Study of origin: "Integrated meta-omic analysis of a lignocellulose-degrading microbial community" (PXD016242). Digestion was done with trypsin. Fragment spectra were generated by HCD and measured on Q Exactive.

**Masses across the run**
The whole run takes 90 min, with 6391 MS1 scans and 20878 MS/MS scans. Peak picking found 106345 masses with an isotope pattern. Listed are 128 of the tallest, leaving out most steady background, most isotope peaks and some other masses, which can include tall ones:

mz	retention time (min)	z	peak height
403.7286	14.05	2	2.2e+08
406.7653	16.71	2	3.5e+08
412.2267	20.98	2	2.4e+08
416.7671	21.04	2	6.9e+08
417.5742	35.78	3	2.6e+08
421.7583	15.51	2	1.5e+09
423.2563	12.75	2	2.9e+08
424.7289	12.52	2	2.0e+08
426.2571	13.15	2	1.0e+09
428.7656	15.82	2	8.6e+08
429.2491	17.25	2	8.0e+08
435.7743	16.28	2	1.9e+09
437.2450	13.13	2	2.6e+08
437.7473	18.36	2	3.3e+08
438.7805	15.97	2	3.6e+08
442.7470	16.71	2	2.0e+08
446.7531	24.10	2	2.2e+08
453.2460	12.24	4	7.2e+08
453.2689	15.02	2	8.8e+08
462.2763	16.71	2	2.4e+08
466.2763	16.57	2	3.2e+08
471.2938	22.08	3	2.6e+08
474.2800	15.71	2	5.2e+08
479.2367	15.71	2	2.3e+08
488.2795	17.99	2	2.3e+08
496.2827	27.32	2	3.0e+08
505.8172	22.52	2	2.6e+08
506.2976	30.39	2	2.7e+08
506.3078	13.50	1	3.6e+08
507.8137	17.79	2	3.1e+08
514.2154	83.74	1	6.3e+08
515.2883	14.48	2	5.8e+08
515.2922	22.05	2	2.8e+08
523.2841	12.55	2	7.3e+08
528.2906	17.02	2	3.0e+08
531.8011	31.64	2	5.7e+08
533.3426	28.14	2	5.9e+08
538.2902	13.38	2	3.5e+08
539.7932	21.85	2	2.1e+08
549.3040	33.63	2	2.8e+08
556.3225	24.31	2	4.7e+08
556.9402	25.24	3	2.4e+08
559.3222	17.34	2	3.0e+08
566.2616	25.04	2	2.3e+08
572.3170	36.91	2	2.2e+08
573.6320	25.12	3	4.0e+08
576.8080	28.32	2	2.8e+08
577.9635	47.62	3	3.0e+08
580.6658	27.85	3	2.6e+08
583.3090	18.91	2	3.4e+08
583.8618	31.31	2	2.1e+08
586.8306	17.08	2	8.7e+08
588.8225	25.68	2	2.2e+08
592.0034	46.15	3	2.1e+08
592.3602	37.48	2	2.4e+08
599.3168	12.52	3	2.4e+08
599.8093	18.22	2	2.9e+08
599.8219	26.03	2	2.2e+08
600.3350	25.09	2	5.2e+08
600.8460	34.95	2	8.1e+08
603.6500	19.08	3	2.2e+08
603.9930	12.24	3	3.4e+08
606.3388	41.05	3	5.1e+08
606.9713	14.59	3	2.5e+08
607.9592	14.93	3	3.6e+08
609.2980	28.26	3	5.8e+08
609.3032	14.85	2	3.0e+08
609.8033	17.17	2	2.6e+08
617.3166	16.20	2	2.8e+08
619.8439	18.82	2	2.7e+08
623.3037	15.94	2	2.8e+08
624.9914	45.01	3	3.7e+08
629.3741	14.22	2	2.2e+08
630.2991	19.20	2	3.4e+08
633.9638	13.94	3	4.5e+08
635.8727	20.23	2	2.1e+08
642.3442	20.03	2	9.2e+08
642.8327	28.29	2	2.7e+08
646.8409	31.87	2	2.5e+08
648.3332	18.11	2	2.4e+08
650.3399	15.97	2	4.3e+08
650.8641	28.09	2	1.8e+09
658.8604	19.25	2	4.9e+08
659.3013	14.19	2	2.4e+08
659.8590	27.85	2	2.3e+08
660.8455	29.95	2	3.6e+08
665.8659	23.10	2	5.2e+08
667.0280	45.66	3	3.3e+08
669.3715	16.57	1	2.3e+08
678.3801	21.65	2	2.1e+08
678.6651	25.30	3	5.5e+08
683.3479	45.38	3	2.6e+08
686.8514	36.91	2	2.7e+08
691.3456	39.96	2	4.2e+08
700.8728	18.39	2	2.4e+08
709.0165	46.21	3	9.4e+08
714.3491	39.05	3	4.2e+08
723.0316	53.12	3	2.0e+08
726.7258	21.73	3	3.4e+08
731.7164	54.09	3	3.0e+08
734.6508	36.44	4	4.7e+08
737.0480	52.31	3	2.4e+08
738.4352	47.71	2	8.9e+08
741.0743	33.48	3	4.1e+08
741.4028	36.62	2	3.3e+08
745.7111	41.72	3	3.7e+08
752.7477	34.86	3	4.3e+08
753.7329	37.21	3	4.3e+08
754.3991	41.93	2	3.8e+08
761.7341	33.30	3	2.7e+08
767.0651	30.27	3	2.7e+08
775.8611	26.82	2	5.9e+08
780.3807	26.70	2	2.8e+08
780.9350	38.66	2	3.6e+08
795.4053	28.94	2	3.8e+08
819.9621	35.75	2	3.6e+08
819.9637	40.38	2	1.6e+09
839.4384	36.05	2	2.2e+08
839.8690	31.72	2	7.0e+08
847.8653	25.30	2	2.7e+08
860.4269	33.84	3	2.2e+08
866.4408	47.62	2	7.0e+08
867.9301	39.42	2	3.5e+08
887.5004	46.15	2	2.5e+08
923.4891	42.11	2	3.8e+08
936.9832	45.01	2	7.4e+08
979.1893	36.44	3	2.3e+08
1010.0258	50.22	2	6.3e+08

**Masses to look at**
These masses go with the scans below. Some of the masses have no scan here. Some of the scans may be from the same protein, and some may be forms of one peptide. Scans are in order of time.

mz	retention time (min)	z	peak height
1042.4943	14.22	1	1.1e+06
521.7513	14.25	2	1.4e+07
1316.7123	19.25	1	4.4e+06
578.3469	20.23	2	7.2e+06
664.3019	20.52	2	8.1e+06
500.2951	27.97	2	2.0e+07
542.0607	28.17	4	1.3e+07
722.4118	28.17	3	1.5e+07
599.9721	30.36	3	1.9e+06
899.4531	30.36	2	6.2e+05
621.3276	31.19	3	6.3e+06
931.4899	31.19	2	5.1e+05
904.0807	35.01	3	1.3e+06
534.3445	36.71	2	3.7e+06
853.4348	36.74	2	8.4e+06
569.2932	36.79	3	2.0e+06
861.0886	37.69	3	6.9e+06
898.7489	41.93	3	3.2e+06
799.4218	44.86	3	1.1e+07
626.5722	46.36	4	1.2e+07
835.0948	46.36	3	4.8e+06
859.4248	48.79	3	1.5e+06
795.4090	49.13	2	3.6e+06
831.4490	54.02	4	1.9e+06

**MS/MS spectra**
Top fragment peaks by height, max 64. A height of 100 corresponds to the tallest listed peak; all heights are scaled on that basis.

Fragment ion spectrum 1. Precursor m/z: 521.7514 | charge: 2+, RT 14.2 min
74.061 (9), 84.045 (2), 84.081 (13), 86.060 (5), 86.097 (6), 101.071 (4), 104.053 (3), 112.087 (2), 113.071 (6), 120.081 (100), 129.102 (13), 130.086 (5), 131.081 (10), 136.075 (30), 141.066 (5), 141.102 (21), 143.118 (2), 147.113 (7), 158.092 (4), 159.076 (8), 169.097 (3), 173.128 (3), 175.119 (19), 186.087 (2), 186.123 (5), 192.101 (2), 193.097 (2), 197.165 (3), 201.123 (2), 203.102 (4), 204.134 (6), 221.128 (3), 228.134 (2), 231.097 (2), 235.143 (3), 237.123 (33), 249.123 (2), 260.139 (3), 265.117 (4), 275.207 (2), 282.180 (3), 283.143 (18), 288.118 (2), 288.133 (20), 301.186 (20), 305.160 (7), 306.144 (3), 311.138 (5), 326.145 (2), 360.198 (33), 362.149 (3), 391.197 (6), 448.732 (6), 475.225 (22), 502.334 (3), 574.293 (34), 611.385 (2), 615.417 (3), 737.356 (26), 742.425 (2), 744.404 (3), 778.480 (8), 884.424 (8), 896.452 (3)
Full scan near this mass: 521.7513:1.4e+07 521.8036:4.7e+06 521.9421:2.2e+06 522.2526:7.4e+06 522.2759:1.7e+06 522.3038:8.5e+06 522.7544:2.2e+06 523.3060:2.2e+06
Annotated peaks:
y1 +R: 175.119
y3 +GQ: 360.198
y4 +D: 475.225
y5 +V: 574.293
y6 +Y: 737.356
y7 +F: 884.424
b2 +GT: 159.076
b3 +F: 306.144
y1-NH3: 158.092
b2-H2O: 141.066
b3-H2O: 288.133
a2: 131.081
internal GQ: 186.087
internal TF-CO: 221.128
internal TF: 249.123
internal FY-CO: 283.143
internal FY: 311.138
immonium T: 74.061
immonium Q-NH3: 84.045
immonium Q: 101.071
immonium R-NH3: 112.087
immonium F: 120.081
immonium Y: 136.075
Best candidate: GTFYVDGQR, probability 99%

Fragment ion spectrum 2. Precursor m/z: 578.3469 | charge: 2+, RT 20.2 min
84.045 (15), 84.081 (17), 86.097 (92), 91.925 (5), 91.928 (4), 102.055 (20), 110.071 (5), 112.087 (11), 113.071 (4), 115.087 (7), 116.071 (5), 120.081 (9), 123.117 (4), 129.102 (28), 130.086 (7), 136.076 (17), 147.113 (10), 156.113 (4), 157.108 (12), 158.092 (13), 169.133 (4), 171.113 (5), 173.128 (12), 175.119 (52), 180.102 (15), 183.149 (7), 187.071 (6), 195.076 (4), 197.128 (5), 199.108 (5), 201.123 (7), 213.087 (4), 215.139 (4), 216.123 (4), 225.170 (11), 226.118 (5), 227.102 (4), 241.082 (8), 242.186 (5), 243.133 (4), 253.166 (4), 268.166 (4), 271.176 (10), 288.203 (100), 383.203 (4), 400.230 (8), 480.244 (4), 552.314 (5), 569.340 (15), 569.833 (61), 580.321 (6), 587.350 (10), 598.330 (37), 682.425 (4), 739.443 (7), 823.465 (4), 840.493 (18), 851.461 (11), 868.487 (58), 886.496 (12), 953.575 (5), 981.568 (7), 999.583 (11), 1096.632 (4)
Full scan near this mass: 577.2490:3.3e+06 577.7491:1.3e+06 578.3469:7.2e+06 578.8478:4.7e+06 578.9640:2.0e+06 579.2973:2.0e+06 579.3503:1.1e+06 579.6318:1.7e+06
Annotated peaks:
y1 +R: 175.119
y2 +I: 288.203
y5 +LGE: 587.350
y8 +GLE: 886.496
y9 +L: 999.583
b5: 569.340
b6 +L: 682.425
b7 +G: 739.443
b8 +E: 868.487
b9 +I: 981.568
y1-H2O: 157.108
y1-NH3: 158.092
y2-NH3: 271.176
b2-NH3: 253.166
b5-NH3: 552.314
b8-NH3: 851.461
a8: 840.493
a9: 953.575
p-NH3++: 569.833
internal LG: 171.113
internal GE: 187.071
internal LE-CO: 215.139
internal LE: 243.133
immonium E-H2O: 84.045
immonium L/I: 86.097
immonium E: 102.055
immonium R-NH3: 112.087
Best candidate: RLGLELGEIR, probability 99%

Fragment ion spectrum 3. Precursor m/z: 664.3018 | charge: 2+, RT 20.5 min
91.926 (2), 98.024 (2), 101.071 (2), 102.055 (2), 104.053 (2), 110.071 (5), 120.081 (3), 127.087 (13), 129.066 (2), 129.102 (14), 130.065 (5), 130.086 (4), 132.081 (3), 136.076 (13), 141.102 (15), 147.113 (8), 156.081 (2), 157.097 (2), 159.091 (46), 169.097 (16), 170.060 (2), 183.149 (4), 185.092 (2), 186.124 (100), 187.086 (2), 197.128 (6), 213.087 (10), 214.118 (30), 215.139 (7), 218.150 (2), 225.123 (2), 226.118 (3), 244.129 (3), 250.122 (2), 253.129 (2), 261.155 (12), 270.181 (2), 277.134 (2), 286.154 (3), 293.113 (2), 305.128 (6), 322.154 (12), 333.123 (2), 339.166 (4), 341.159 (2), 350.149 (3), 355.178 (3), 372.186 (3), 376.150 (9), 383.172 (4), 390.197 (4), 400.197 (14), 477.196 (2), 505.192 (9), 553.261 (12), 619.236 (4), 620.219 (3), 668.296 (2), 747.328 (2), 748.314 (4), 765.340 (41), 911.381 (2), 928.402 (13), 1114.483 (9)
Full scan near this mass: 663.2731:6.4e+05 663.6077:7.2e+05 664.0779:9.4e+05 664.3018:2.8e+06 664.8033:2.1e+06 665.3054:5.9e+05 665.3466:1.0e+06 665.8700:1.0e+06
Annotated peaks:
y1 +K: 147.113
y2 +N: 261.155
y3 +E: 390.197
y4 +Y: 553.261
y6 +PD: 765.340
y6++: 383.172
y7 +Y: 928.402
y8 +W: 1114.483
b2 +NV: 214.118
b3 +W: 400.197
y1-H2O: 129.102
y1-NH3: 130.086
y2-NH3: 244.129
y3-H2O: 372.186
y6-H2O: 747.328
y6-NH3: 748.314
y7-NH3: 911.381
a2: 186.124
internal PD-CO: 185.092
internal PD: 213.087
internal VW: 286.154
internal YE: 293.113
internal WY-CO: 322.154
internal WY: 350.149
internal YPD: 376.150
internal PDYE: 505.192
internal PDYEN: 619.236
immonium E: 102.055
immonium Y: 136.076
immonium W: 159.091
Best candidate: NVWYPDYENK, probability 99%

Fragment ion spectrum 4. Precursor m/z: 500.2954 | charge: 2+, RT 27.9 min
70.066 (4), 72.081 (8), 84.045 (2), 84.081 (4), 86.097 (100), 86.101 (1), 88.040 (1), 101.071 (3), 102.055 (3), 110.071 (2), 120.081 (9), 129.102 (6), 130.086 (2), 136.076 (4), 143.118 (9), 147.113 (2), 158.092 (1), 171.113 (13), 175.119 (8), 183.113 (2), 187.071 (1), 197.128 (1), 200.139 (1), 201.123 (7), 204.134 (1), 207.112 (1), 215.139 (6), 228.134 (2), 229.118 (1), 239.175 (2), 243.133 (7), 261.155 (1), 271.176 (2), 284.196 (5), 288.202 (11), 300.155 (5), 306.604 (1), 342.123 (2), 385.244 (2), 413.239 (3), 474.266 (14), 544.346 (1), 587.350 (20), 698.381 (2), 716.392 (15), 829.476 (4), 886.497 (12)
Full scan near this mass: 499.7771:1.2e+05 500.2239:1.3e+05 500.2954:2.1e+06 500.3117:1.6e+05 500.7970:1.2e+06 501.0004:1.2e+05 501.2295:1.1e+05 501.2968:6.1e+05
Relative to scan 2, the neutral mass is about 156.10 Da lighter. The peaks in common include scan 2's y1, y2, y5 and y8. Shifted by that mass: that scan's b5 to 413.239 (b4 here).
Annotated peaks:
y1 +R: 175.119
y2 +I: 288.202
y4 +GE: 474.266
y5 +L: 587.350
y6 +E: 716.392
y7 +L: 829.476
y8 +G: 886.497
b2 +LG: 171.113
b3 +L: 284.196
b4 +E: 413.239
y1-NH3: 158.092
y2-NH3: 271.176
y6-H2O: 698.381
a2: 143.118
a4: 385.244
internal GE: 187.071
internal LE-CO: 215.139
internal LE: 243.133
internal GLE: 300.155
immonium E-H2O: 84.045
immonium L/I: 86.097
immonium E: 102.055
Best candidate: LGLELGEIR, probability 99%

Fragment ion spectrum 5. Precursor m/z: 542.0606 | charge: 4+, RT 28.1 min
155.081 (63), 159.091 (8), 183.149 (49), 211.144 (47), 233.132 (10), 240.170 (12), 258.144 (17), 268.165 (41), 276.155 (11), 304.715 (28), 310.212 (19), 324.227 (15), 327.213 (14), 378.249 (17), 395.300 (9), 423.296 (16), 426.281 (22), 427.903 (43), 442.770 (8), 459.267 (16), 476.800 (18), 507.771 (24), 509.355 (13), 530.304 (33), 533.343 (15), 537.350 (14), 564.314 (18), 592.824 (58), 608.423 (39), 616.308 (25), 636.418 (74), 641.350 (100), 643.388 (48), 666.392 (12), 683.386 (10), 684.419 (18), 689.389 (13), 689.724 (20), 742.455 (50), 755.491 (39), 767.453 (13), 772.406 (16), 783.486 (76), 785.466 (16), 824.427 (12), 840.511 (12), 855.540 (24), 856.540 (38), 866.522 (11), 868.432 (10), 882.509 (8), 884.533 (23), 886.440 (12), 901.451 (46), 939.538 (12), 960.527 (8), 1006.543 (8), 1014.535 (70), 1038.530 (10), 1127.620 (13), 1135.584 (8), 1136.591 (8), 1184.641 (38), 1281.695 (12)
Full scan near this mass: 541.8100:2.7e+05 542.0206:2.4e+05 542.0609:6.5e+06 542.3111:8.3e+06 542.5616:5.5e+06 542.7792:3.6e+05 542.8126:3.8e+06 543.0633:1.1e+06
Annotated peaks:
y2 +EK: 276.155
y5 +PGW: 616.308
y6 +R: 772.406
y6+++: 258.144
y7 +E: 901.451
y8 +I: 1014.535
y8++: 507.771
y9 +I: 1127.620
y9++: 564.314
y10 +G: 1184.641
y10++: 592.824
y11 +P: 1281.695
y11++: 641.350
y11+++: 427.903
y18+++: 689.389
b4: 426.281
b6 +PI: 636.418
b7 +F: 783.486
b8 +T: 884.533
b8++: 442.770
b8-H2O: 866.522
a6: 608.423
a7: 755.491
a8: 856.540
internal PG: 155.081
internal PI-CO: 183.149
internal PI: 211.144
internal PGI: 268.165
internal GIR: 327.213
internal PGIIER: 666.392
immonium W: 159.091
y18+++ 13C: 689.724
Best candidate: VGIRPIFTPGIIERPGWEK, probability 99%

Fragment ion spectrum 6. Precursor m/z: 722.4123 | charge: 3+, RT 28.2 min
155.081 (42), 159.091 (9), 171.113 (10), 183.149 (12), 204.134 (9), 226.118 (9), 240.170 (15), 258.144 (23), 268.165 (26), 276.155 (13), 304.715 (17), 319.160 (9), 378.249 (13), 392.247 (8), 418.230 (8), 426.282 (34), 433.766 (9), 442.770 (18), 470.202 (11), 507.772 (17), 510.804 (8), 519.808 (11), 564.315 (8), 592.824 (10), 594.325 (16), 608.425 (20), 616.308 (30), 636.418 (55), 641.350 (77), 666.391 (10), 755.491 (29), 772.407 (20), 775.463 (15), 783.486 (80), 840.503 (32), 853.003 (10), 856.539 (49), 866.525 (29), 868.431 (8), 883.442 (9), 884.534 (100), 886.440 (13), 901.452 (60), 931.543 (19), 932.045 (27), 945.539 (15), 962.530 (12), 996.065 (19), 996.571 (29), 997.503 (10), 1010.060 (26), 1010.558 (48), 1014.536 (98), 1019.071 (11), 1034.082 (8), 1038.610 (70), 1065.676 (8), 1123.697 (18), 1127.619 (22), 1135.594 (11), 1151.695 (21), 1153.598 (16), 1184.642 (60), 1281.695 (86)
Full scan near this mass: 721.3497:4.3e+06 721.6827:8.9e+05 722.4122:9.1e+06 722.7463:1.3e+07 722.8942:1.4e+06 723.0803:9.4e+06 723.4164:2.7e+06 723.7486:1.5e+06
The same neutral mass as scan 5, in a different charge state and at about the same time. The peaks in common include that scan's y8, y8++, y9, y9++, y10, y10++, y11 and y11++.
Annotated peaks:
y2 +EK: 276.155
y5 +PGW: 616.308
y6 +R: 772.407
y7 +E: 901.452
y8 +I: 1014.536
y8++: 507.772
y9 +I: 1127.619
y9++: 564.315
y10 +G: 1184.642
y10++: 592.824
y11 +P: 1281.695
y11++: 641.350
b4: 426.282
b6 +PI: 636.418
b7 +F: 783.486
b7++: 392.247
b8 +T: 884.534
b8++: 442.770
b10 +PG: 1038.610
b10++: 519.808
b11 +I: 1151.695
b14++ +IER: 775.463
b17++ +PGW: 945.539
b18++ +E: 1010.060
y2-H2O: 258.144
y7-H2O: 883.442
y8-NH3: 997.503
y17-H2O++: 996.065
b8-H2O: 866.525
b8-H2O++: 433.766
b10-H2O++: 510.804
a6: 608.425
a7: 755.491
a8: 856.539
a11: 1123.697
internal PG: 155.081
internal GI: 171.113
internal PGI: 268.165
internal PGWE: 470.202
internal PGIIER: 666.391
immonium W: 159.091
y17-H2O++ 13C: 996.571
b18++ 13C: 1010.558
Best candidate: VGIRPIFTPGIIERPGWEK, probability 99%

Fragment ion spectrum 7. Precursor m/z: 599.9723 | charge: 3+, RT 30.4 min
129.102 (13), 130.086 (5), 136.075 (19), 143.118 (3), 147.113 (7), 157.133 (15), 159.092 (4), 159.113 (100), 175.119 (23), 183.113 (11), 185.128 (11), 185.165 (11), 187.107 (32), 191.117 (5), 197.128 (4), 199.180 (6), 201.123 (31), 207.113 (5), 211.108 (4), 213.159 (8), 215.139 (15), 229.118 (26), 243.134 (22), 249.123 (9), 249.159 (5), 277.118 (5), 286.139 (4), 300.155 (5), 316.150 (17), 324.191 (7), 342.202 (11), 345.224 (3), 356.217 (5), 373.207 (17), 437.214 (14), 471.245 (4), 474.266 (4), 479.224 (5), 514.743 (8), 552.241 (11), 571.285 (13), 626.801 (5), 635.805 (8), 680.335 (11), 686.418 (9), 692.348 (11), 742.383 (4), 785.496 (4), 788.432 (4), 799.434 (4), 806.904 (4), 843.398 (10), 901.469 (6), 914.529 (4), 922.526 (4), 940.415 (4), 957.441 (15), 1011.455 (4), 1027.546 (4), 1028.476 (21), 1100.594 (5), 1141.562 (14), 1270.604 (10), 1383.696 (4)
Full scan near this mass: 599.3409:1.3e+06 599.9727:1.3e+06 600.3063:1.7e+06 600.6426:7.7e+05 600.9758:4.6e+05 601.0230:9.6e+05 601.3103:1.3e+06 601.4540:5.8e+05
Annotated peaks:
y1 +R: 175.119
y3 +FD: 437.214
y4 +D: 552.241
y5 +K: 680.335
y6 +Y: 843.398
y7 +N: 957.441
y7++: 479.224
y8 +A: 1028.476
y8++: 514.743
y9 +L: 1141.562
y9++: 571.285
y10 +E: 1270.604
y10++: 635.805
y11 +L: 1383.696
y11++: 692.348
b2 +SV: 187.107
b3 +E: 316.150
y7-NH3: 940.415
y8-NH3: 1011.455
y10-H2O++: 626.801
a2: 159.113
internal LA-CO: 157.133
internal LA: 185.128
internal VL-CO: 185.165
internal VE-CO: 201.123
internal VE-H2O: 211.108
internal VL: 213.159
internal LE-CO: 215.139
internal VE: 229.118
internal LE: 243.134
internal EVL-H2O: 324.191
internal EVL: 342.202
internal LEL: 356.217
internal EVLE: 471.245
immonium Y: 136.075
Best candidate: SVEVLELANYKDFDR, probability 99%

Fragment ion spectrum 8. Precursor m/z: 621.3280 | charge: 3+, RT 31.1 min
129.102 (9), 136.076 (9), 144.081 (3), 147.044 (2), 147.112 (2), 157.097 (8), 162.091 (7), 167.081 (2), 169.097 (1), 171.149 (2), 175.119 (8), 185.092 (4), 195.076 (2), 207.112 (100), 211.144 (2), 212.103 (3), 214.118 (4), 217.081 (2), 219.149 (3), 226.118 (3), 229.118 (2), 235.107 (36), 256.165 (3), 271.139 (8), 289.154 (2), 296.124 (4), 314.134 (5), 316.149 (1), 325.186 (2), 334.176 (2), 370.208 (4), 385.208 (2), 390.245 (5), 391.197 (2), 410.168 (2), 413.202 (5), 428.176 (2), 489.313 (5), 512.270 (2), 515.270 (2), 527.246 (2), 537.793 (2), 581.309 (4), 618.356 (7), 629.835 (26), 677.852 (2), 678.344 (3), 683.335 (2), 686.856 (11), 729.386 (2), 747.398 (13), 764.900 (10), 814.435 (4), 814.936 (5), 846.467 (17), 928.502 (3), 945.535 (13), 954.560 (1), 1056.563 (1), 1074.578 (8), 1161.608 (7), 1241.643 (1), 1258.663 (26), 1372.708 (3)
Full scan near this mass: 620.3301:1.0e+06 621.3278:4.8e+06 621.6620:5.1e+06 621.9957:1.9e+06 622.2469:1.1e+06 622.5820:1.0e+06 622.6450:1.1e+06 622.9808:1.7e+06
Annotated peaks:
y1 +R: 175.119
y3 +SK: 390.245
y4 +V: 489.313
y5 +E: 618.356
y6 +E: 747.398
y7 +V: 846.467
y8 +V: 945.535
y9 +E: 1074.578
y9++: 537.793
y10 +S: 1161.608
y10++: 581.309
y11 +P: 1258.663
y11++: 629.835
y12 +N: 1372.708
y12++: 686.856
y14++ +GV: 764.900
y15++ +V: 814.435
b2 +SF: 235.107
b3 +V: 334.176
b4 +G: 391.197
y6-H2O: 729.386
y8-NH3: 928.502
y9-H2O: 1056.563
y11-NH3: 1241.643
y12-H2O++: 677.852
y12-NH3++: 678.344
a2: 207.112
internal VG-CO: 129.102
internal VG: 157.097
internal PS-H2O: 167.081
internal PS: 185.092
internal NP: 212.103
internal VN: 214.118
internal SE: 217.081
internal EV: 229.118
internal VGV: 256.165
internal GVN: 271.139
internal PSE-H2O: 296.124
internal PSE: 314.134
internal SEV: 316.149
internal VGVN: 370.208
internal PSEV: 413.202
internal NPSE: 428.176
internal PSEVV: 512.270
y15++ 13C: 814.936
Best candidate: SFVGVNPSEVVEEVSKR, probability 99%

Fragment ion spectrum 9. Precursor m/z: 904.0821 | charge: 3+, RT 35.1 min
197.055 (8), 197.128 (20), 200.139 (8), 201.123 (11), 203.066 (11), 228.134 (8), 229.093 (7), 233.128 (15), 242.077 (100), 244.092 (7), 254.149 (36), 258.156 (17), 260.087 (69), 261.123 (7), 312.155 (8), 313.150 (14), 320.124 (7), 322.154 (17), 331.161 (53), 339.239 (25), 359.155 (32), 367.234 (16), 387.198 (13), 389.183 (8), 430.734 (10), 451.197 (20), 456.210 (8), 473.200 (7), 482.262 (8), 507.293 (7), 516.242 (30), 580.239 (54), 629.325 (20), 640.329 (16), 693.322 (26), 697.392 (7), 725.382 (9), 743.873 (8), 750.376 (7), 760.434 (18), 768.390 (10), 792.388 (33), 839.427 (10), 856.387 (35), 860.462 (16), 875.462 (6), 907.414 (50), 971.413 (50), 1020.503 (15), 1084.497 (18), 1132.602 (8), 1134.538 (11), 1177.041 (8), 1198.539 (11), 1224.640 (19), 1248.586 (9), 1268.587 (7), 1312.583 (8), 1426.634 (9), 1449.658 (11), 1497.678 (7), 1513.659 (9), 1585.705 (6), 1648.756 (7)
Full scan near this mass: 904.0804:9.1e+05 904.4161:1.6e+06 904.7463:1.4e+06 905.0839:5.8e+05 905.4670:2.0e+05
Annotated peaks:
y2 +M[Oxidation]R: 322.154
y3 +E: 451.197
y4 +E: 580.239
y5 +I: 693.322
y6 +Y: 856.387
y7 +D: 971.413
y8 +L: 1084.497
y9 +N: 1198.539
y10 +N: 1312.583
y11 +N: 1426.634
y12 +S: 1513.659
b2 +DS: 203.066
b3 +G: 260.087
b4 +V: 359.155
b5 +P: 456.210
b8 +VGI: 725.382
y2-CH4SO: 258.156
y3-CH4SO: 387.198
y4-CH4SO: 516.242
y5-CH4SO: 629.325
y6-CH4SO: 792.388
y7-CH4SO: 907.414
y8-CH4SO: 1020.503
y9-CH4SO: 1134.538
y10-CH4SO: 1248.586
y12-CH4SO: 1449.658
y15-CH4SO: 1648.756
b3-H2O: 242.077
a4: 331.161
a8: 697.392
internal VP: 197.128
internal NL-CO: 200.139
internal NL: 228.134
internal NN: 229.093
internal DGA: 244.092
internal GVP: 254.149
internal PVGI: 367.234
Best candidate: DSGVPVGIGTDGAASNNNLDYIEEM[Oxidation]R, probability 99%

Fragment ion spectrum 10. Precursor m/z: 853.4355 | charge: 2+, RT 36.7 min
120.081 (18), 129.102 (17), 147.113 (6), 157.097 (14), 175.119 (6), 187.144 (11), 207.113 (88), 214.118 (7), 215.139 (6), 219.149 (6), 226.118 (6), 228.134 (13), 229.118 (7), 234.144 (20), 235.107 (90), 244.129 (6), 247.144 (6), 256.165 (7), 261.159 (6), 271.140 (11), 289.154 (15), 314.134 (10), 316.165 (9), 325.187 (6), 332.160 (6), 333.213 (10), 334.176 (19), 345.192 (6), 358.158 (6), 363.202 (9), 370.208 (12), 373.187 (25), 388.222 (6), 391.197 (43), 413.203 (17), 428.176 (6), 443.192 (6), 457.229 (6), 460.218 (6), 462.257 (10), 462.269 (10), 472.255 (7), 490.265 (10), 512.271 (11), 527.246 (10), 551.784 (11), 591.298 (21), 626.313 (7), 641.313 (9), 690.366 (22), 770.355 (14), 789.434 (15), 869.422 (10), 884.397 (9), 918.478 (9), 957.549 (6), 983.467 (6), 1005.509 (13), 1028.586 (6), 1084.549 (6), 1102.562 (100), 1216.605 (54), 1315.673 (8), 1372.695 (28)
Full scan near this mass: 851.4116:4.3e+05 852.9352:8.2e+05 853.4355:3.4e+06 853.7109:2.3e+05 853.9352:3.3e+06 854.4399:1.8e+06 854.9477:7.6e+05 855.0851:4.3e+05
Relative to scan 8, this peptide measures about 156.11 Da lighter. The peaks in common include that scan's b2, b3 and b4. Moved by the same mass: scan 8's y3 to 234.144 (y2 here), y4 to 333.213 (y3 here), y5 to 462.257 (y4 here), y6 to 591.298 (y5 here), y7 to 690.366 (y6 here).
Annotated peaks:
y1 +K: 147.113
y2 +S: 234.144
y3 +V: 333.213
y4 +E: 462.257
y5 +E: 591.298
y6 +V: 690.366
y7 +V: 789.434
y8 +E: 918.478
y9 +S: 1005.509
y10 +P: 1102.562
y10++: 551.784
y11 +N: 1216.605
y12 +V: 1315.673
y13 +G: 1372.695
b2 +SF: 235.107
b3 +V: 334.176
b4 +G: 391.197
b5 +V: 490.265
y1-H2O: 129.102
y10-H2O: 1084.549
b3-H2O: 316.165
b4-H2O: 373.187
b5-H2O: 472.255
a2: 207.113
a4: 363.202
a5: 462.269
internal VG: 157.097
internal VN: 214.118
internal FV-CO: 219.149
internal EV: 229.118
internal FV: 247.144
internal VGV: 256.165
internal GVN: 271.140
internal PSE: 314.134
internal VEE: 358.158
internal VGVN: 370.208
internal PSEV: 413.203
internal NPSE: 428.176
internal EVVE: 457.229
internal PSEVV: 512.271
internal PSEVVE: 641.313
immonium F: 120.081
Best candidate: SFVGVNPSEVVEEVSK, probability 99%

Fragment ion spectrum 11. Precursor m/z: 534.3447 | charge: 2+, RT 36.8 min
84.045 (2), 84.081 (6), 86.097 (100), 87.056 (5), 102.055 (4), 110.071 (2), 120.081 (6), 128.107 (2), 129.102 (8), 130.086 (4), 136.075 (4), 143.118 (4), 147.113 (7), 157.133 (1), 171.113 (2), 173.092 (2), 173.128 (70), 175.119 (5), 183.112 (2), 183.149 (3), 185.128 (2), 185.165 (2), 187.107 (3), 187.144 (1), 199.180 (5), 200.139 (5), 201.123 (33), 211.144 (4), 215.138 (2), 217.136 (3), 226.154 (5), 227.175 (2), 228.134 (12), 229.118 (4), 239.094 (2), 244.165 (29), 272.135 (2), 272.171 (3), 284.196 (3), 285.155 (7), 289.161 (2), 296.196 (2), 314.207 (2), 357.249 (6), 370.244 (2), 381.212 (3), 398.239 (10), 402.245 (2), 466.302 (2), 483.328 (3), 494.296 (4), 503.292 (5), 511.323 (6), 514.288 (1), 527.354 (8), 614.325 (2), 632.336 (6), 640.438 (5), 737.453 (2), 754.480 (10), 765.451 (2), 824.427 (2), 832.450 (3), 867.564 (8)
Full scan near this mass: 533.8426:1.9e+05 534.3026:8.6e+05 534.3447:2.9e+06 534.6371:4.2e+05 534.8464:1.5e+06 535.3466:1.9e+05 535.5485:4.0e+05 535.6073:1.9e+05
Annotated peaks:
y1 +K: 147.113
y2 +P: 244.165
y3 +L: 357.249
y5 +GL: 527.354
y6 +I: 640.438
y7 +N: 754.480
y8 +I: 867.564
b2 +SL: 201.123
b3 +I: 314.207
y1-H2O: 129.102
y1-NH3: 130.086
y2-H2O: 226.154
y7-NH3: 737.453
b2-H2O: 183.112
b3-H2O: 296.196
a2: 173.128
internal IG-CO: 143.118
internal IG: 171.113
internal LP-CO: 183.149
internal LI-CO: 199.180
internal IN-CO: 200.139
internal LP: 211.144
internal LI: 227.175
internal IN: 228.134
internal IGL: 284.196
internal NIG: 285.155
internal INIG: 398.239
immonium K-NH3: 84.081
immonium L/I: 86.097
immonium N: 87.056
Best candidate: SLINIGLLPK, probability 99%

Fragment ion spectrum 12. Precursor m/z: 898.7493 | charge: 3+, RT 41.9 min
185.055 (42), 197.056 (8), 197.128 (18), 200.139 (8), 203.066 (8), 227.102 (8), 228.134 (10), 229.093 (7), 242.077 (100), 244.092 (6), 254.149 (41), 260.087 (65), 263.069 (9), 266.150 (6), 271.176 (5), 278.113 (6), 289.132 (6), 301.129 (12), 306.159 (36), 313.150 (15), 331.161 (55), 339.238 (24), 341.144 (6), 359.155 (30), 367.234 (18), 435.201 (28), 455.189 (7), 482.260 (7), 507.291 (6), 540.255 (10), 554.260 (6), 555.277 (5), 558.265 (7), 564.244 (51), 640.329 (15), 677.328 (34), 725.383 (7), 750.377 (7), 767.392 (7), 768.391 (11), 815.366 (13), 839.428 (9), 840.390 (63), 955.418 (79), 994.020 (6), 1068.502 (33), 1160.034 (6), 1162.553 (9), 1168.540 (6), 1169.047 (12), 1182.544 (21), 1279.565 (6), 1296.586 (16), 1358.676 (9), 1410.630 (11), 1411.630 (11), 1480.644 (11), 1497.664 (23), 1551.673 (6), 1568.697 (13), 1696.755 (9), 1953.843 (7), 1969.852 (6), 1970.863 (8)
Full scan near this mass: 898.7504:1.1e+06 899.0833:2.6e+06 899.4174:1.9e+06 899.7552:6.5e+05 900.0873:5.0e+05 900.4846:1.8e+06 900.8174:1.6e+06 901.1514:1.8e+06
Compared with scan 9, this peptide measures about 16.00 Da lighter. Shared peaks include that scan's b2, b3, b4 and b8. Shifted by that mass: scan 9's y2 to 306.159, y3 to 435.201, y4 to 564.244, y5 to 677.328, y6 to 840.390.
Annotated peaks:
y2 +MR: 306.159
y3 +E: 435.201
y4 +E: 564.244
y5 +I: 677.328
y6 +Y: 840.390
y7 +D: 955.418
y8 +L: 1068.502
y9 +N: 1182.544
y10 +N: 1296.586
y11 +N: 1410.630
y12 +S: 1497.664
y13 +A: 1568.697
y15 +GA: 1696.755
y18 +GTD: 1969.852
y22++: 1168.540
b2 +DS: 203.066
b3 +G: 260.087
b4 +V: 359.155
b6 +PV: 555.277
b8 +GI: 725.383
y2-NH3: 289.132
y10-NH3: 1279.565
y12-NH3: 1480.644
y13-NH3: 1551.673
y22-NH3++: 1160.034
b2-H2O: 185.055
b3-H2O: 242.077
b4-H2O: 341.144
a4: 331.161
internal VP: 197.128
internal NL-CO: 200.139
internal NL: 228.134
internal NN: 229.093
internal DGA: 244.092
internal GVP: 254.149
internal PVGI: 367.234
y22++ 13C: 1169.047
y11 13C: 1411.630
y18 13C: 1970.863
Best candidate: DSGVPVGIGTDGAASNNNLDYIEEMR, probability 99%

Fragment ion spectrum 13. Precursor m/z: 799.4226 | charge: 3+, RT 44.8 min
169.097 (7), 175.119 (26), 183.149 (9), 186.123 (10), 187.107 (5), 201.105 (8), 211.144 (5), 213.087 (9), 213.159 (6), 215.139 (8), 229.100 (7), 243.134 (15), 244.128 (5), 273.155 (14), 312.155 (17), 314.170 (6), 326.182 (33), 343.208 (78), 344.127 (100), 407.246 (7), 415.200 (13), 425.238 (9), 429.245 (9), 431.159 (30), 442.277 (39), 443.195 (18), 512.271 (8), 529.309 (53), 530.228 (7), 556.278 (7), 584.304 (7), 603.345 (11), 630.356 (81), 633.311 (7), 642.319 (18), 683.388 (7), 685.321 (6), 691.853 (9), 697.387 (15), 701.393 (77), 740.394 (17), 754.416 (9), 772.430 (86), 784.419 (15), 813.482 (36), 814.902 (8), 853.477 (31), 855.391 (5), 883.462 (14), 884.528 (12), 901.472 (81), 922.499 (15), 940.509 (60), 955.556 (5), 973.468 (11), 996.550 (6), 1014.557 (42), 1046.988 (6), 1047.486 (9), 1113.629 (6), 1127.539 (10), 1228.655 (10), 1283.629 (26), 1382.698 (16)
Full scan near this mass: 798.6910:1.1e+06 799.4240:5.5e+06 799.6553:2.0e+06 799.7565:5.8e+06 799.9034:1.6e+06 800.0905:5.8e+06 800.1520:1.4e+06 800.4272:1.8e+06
Annotated peaks:
y1 +R: 175.119
y3 +PA: 343.208
y4 +V: 442.277
y5 +S: 529.309
y6 +T: 630.356
y7 +A: 701.393
y8 +A: 772.430
y9 +E: 901.472
y10 +L: 1014.557
y11 +V: 1113.629
y12 +D: 1228.655
b3 +GVS: 244.128
b5 +GK: 429.245
b8 +PDV: 740.394
b9 +L: 853.477
b10 +S: 940.509
b13 +PMD: 1283.629
b13++: 642.319
b14 +V: 1382.698
b14++: 691.853
y3-NH3: 326.182
y7-H2O: 683.388
y8-H2O: 754.416
y9-H2O: 883.462
y10-H2O: 996.550
b10-H2O: 922.499
b13-H2O++: 633.311
internal PA: 169.097
internal GK: 186.123
internal VS: 187.107
internal PM-CO: 201.105
internal PD: 213.087
internal VL: 213.159
internal LE-CO: 215.139
internal PM: 229.100
internal LE: 243.134
internal SGK: 273.155
internal PDV: 312.155
internal LEA: 314.170
internal PMD: 344.127
internal PDVL: 425.238
internal SPMD: 431.159
internal PMDV: 443.195
internal PDVLS: 512.271
internal PMDVL: 556.278
internal PMDVLE: 685.321
Best candidate: GVSGKPDVLSPMDVLEAATSVPAR, probability 99%

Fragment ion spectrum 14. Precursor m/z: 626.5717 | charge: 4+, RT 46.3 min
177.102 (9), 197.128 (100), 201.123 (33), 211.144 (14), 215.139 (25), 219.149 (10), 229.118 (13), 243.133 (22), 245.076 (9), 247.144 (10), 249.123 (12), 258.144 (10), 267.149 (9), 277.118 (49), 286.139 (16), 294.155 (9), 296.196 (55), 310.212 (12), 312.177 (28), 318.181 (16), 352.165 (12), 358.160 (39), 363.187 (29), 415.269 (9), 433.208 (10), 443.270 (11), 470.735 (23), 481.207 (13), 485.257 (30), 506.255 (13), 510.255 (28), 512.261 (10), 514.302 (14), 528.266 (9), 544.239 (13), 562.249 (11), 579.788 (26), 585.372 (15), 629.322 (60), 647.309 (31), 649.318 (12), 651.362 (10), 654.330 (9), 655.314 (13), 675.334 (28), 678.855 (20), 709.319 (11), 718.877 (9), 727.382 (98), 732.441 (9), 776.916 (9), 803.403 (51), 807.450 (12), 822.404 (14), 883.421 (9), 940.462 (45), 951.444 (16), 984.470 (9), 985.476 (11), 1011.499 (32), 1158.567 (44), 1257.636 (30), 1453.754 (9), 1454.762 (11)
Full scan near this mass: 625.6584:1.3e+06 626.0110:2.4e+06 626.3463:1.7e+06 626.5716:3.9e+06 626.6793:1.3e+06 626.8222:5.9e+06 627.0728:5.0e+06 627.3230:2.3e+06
Annotated peaks:
y3 +SEK: 363.187
y4 +F: 510.255
y5 +H: 647.309
y7 +GV: 803.403
y8 +H: 940.462
y8++: 470.735
y9 +A: 1011.499
y9++: 506.255
y10 +F: 1158.567
y10++: 579.788
y11 +V: 1257.636
y11++: 629.322
y12++ +V: 678.855
y13 +P: 1453.754
y13++: 727.382
y13+++: 485.257
y14++ +V: 776.916
b2 +LE: 243.133
b3 +D: 358.160
b5 +IG: 528.266
b6 +F: 675.334
b7 +F: 822.404
b8 +E: 951.444
y2-H2O: 258.144
a2: 215.139
internal VP: 197.128
internal DI-CO: 201.123
internal VF-CO: 219.149
internal DI: 229.118
internal ED: 245.076
internal VF: 247.144
internal FE-CO: 249.123
internal FE: 277.118
internal DIG: 286.139
internal HGV: 294.155
internal VPV: 296.196
internal IGF: 318.181
internal GFF: 352.165
internal DIGF: 433.208
internal GFFE: 481.207
internal PVVFA: 514.302
internal PVVFAH: 651.362
y13 13C: 1454.762
Best candidate: LEDIGFFEVPVVFAHGVHFSEK, probability 99%

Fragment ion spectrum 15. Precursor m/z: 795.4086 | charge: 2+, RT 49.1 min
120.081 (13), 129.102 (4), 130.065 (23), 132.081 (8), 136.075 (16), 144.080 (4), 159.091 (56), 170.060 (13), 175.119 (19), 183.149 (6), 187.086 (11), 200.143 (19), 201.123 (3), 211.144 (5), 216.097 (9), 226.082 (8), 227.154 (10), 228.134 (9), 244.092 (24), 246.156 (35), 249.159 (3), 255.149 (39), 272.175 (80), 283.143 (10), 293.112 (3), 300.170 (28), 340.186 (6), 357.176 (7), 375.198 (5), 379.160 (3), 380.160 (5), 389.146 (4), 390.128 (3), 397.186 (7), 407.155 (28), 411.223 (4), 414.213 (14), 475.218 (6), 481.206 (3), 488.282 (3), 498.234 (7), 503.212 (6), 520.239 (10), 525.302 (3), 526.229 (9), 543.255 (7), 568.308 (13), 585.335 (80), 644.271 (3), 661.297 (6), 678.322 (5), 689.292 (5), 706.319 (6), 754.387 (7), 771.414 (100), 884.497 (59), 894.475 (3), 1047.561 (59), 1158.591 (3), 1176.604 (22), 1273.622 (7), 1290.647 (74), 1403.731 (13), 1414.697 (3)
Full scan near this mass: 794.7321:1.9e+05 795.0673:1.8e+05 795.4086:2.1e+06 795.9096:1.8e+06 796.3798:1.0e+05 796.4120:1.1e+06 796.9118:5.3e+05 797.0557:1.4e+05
Annotated peaks:
y1 +R: 175.119
y2 +A: 246.156
y3 +E: 375.198
y4 +L: 488.282
y5 +P: 585.335
y6 +W: 771.414
y7 +I: 884.497
y8 +Y: 1047.561
y9 +E: 1176.604
y10 +N: 1290.647
y11 +L: 1403.731
b2 +WL: 300.170
b3 +N: 414.213
b4 +E: 543.255
b5 +Y: 706.319
y5-NH3: 568.308
y6-NH3: 754.387
y9-H2O: 1158.591
y10-NH3: 1273.622
b3-NH3: 397.186
b4-NH3: 526.229
b5-NH3: 689.292
a2: 272.175
a5: 678.322
internal PL-CO: 183.149
internal PL: 211.144
internal NE-CO: 216.097
internal NE-H2O: 226.082
internal LN: 228.134
internal NE: 244.092
internal EY: 293.112
internal PLE: 340.186
internal LNE: 357.176
internal NEY-H2O: 389.146
internal NEY: 407.155
internal PLEA: 411.223
internal LNEY: 520.239
immonium Y: 136.075
immonium W: 159.091
Best candidate: WLNEYIWPLEAR, probability 99%

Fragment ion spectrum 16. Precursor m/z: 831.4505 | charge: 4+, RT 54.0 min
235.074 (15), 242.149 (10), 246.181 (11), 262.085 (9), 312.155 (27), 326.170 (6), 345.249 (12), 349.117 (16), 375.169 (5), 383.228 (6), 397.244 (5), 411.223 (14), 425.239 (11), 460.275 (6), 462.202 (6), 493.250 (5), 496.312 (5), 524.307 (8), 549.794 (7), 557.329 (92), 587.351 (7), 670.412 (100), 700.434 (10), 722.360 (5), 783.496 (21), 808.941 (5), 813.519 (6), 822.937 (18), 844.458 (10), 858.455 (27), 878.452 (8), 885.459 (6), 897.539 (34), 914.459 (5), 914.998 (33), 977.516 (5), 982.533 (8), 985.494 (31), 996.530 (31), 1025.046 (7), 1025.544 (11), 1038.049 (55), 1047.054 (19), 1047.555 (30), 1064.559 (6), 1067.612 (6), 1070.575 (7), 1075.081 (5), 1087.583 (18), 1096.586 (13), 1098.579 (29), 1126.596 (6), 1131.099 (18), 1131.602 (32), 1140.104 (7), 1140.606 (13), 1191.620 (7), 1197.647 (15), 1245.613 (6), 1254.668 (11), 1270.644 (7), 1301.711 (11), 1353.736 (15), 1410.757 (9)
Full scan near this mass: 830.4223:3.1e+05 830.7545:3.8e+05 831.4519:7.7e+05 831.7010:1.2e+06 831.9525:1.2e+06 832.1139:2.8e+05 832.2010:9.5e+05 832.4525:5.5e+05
Annotated peaks:
y2 +VK: 246.181
y3 +V: 345.249
y4 +D: 460.275
y5 +P: 557.329
y6 +L: 670.412
y7 +I: 783.496
y8 +N: 897.539
y10 +SM[Oxidation]: 1131.602
b8: 914.459
b9 +A: 985.494
b9++: 493.250
b10 +L: 1098.579
b10++: 549.794
b11 +V: 1197.647
b12 +G: 1254.668
b13 +V: 1353.736
b14 +G: 1410.757
b16++ +PH: 822.937
b17++ +A: 858.455
b18++ +L: 914.998
b19++ +Y: 996.530
b20++ +T: 1047.054
b21++ +V: 1096.586
b22++ +S: 1140.104
b24++ +M[Oxidation]N: 1270.644
y10-CH4SO: 1067.612
b20-H2O++: 1038.049
b21-H2O++: 1087.583
b22-H2O++: 1131.099
internal SM[Oxidation]: 235.074
internal LGA: 242.149
internal M[Oxidation]N: 262.085
internal PDV: 312.155
internal LPD: 326.170
internal SM[Oxidation]N: 349.117
internal M[Oxidation]NI: 375.169
internal PDVV: 411.223
internal LPDV: 425.239
internal SM[Oxidation]NI: 462.202
b20++ 13C: 1047.555
b22++ 13C: 1140.606
Best candidate: TEELRDLGALVGVGPHALYTVSM[Oxidation]NILPDVVK, probability 99%

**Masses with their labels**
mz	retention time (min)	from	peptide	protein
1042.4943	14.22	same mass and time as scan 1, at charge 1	GTFYVDGQR	Amidohydrolase family, putative (B5Y8G3)
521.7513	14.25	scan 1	GTFYVDGQR	Amidohydrolase family, putative (B5Y8G3)
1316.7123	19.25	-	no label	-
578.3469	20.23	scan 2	RLGLELGEIR	Amidohydrolase family, putative (B5Y8G3)
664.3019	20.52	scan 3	NVWYPDYENK	Amidohydrolase family, putative (B5Y8G3)
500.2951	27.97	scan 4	LGLELGEIR	Amidohydrolase family, putative (B5Y8G3)
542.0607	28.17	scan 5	VGIRPIFTPGIIERPGWEK	Amidohydrolase family, putative (B5Y8G3)
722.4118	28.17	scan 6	VGIRPIFTPGIIERPGWEK	Amidohydrolase family, putative (B5Y8G3)
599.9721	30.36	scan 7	SVEVLELANYKDFDR	Ferredoxin (A3DJ57)
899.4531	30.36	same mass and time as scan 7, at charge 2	SVEVLELANYKDFDR	Ferredoxin (A3DJ57)
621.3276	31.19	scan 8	SFVGVNPSEVVEEVSKR	Amidohydrolase family, putative (B5Y8G3)
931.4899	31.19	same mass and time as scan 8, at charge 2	SFVGVNPSEVVEEVSKR	Amidohydrolase family, putative (B5Y8G3)
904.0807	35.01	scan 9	DSGVPVGIGTDGAASNNNLDYIEEM[Oxidation]R	Amidohydrolase family, putative (B5Y8G3)
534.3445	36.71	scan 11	SLINIGLLPK	Ferredoxin (A3DJ57)
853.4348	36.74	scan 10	SFVGVNPSEVVEEVSK	Amidohydrolase family, putative (B5Y8G3)
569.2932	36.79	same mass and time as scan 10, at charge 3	SFVGVNPSEVVEEVSK	Amidohydrolase family, putative (B5Y8G3)
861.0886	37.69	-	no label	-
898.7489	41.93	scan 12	DSGVPVGIGTDGAASNNNLDYIEEMR	Amidohydrolase family, putative (B5Y8G3)
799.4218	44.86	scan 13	GVSGKPDVLSPMDVLEAATSVPAR	Amidohydrolase family, putative (B5Y8G3)
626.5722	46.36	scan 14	LEDIGFFEVPVVFAHGVHFSEK	Amidohydrolase family, putative (B5Y8G3)
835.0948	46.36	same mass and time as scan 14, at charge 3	LEDIGFFEVPVVFAHGVHFSEK	Amidohydrolase family, putative (B5Y8G3)
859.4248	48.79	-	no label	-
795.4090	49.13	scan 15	WLNEYIWPLEAR	Amidohydrolase family, putative (B5Y8G3)
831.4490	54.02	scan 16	TEELRDLGALVGVGPHALYTVSM[Oxidation]NILPDVVK	Amidohydrolase family, putative (B5Y8G3)

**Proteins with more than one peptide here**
- Scans 1, 2, 3, 4, 5, 6, 8, 9, 10, 12, 13, 14, 15 and 16: 12 peptides of Amidohydrolase family, putative (COPRO5265_0712, B5Y8G3, Coprothermobacter proteolyticus). These scans cover residues 7-16, 21-29, 75-86, 128-146, 151-181, 216-237, 271-296, 304-337 and 391-407 of its 418 residues.
- Scans 7 and 11: 2 peptides of Ferredoxin (Cthe_2787, A3DJ57, Acetivibrio thermocellus). These scans cover residues 491-500 and 536-550 of its 558 residues.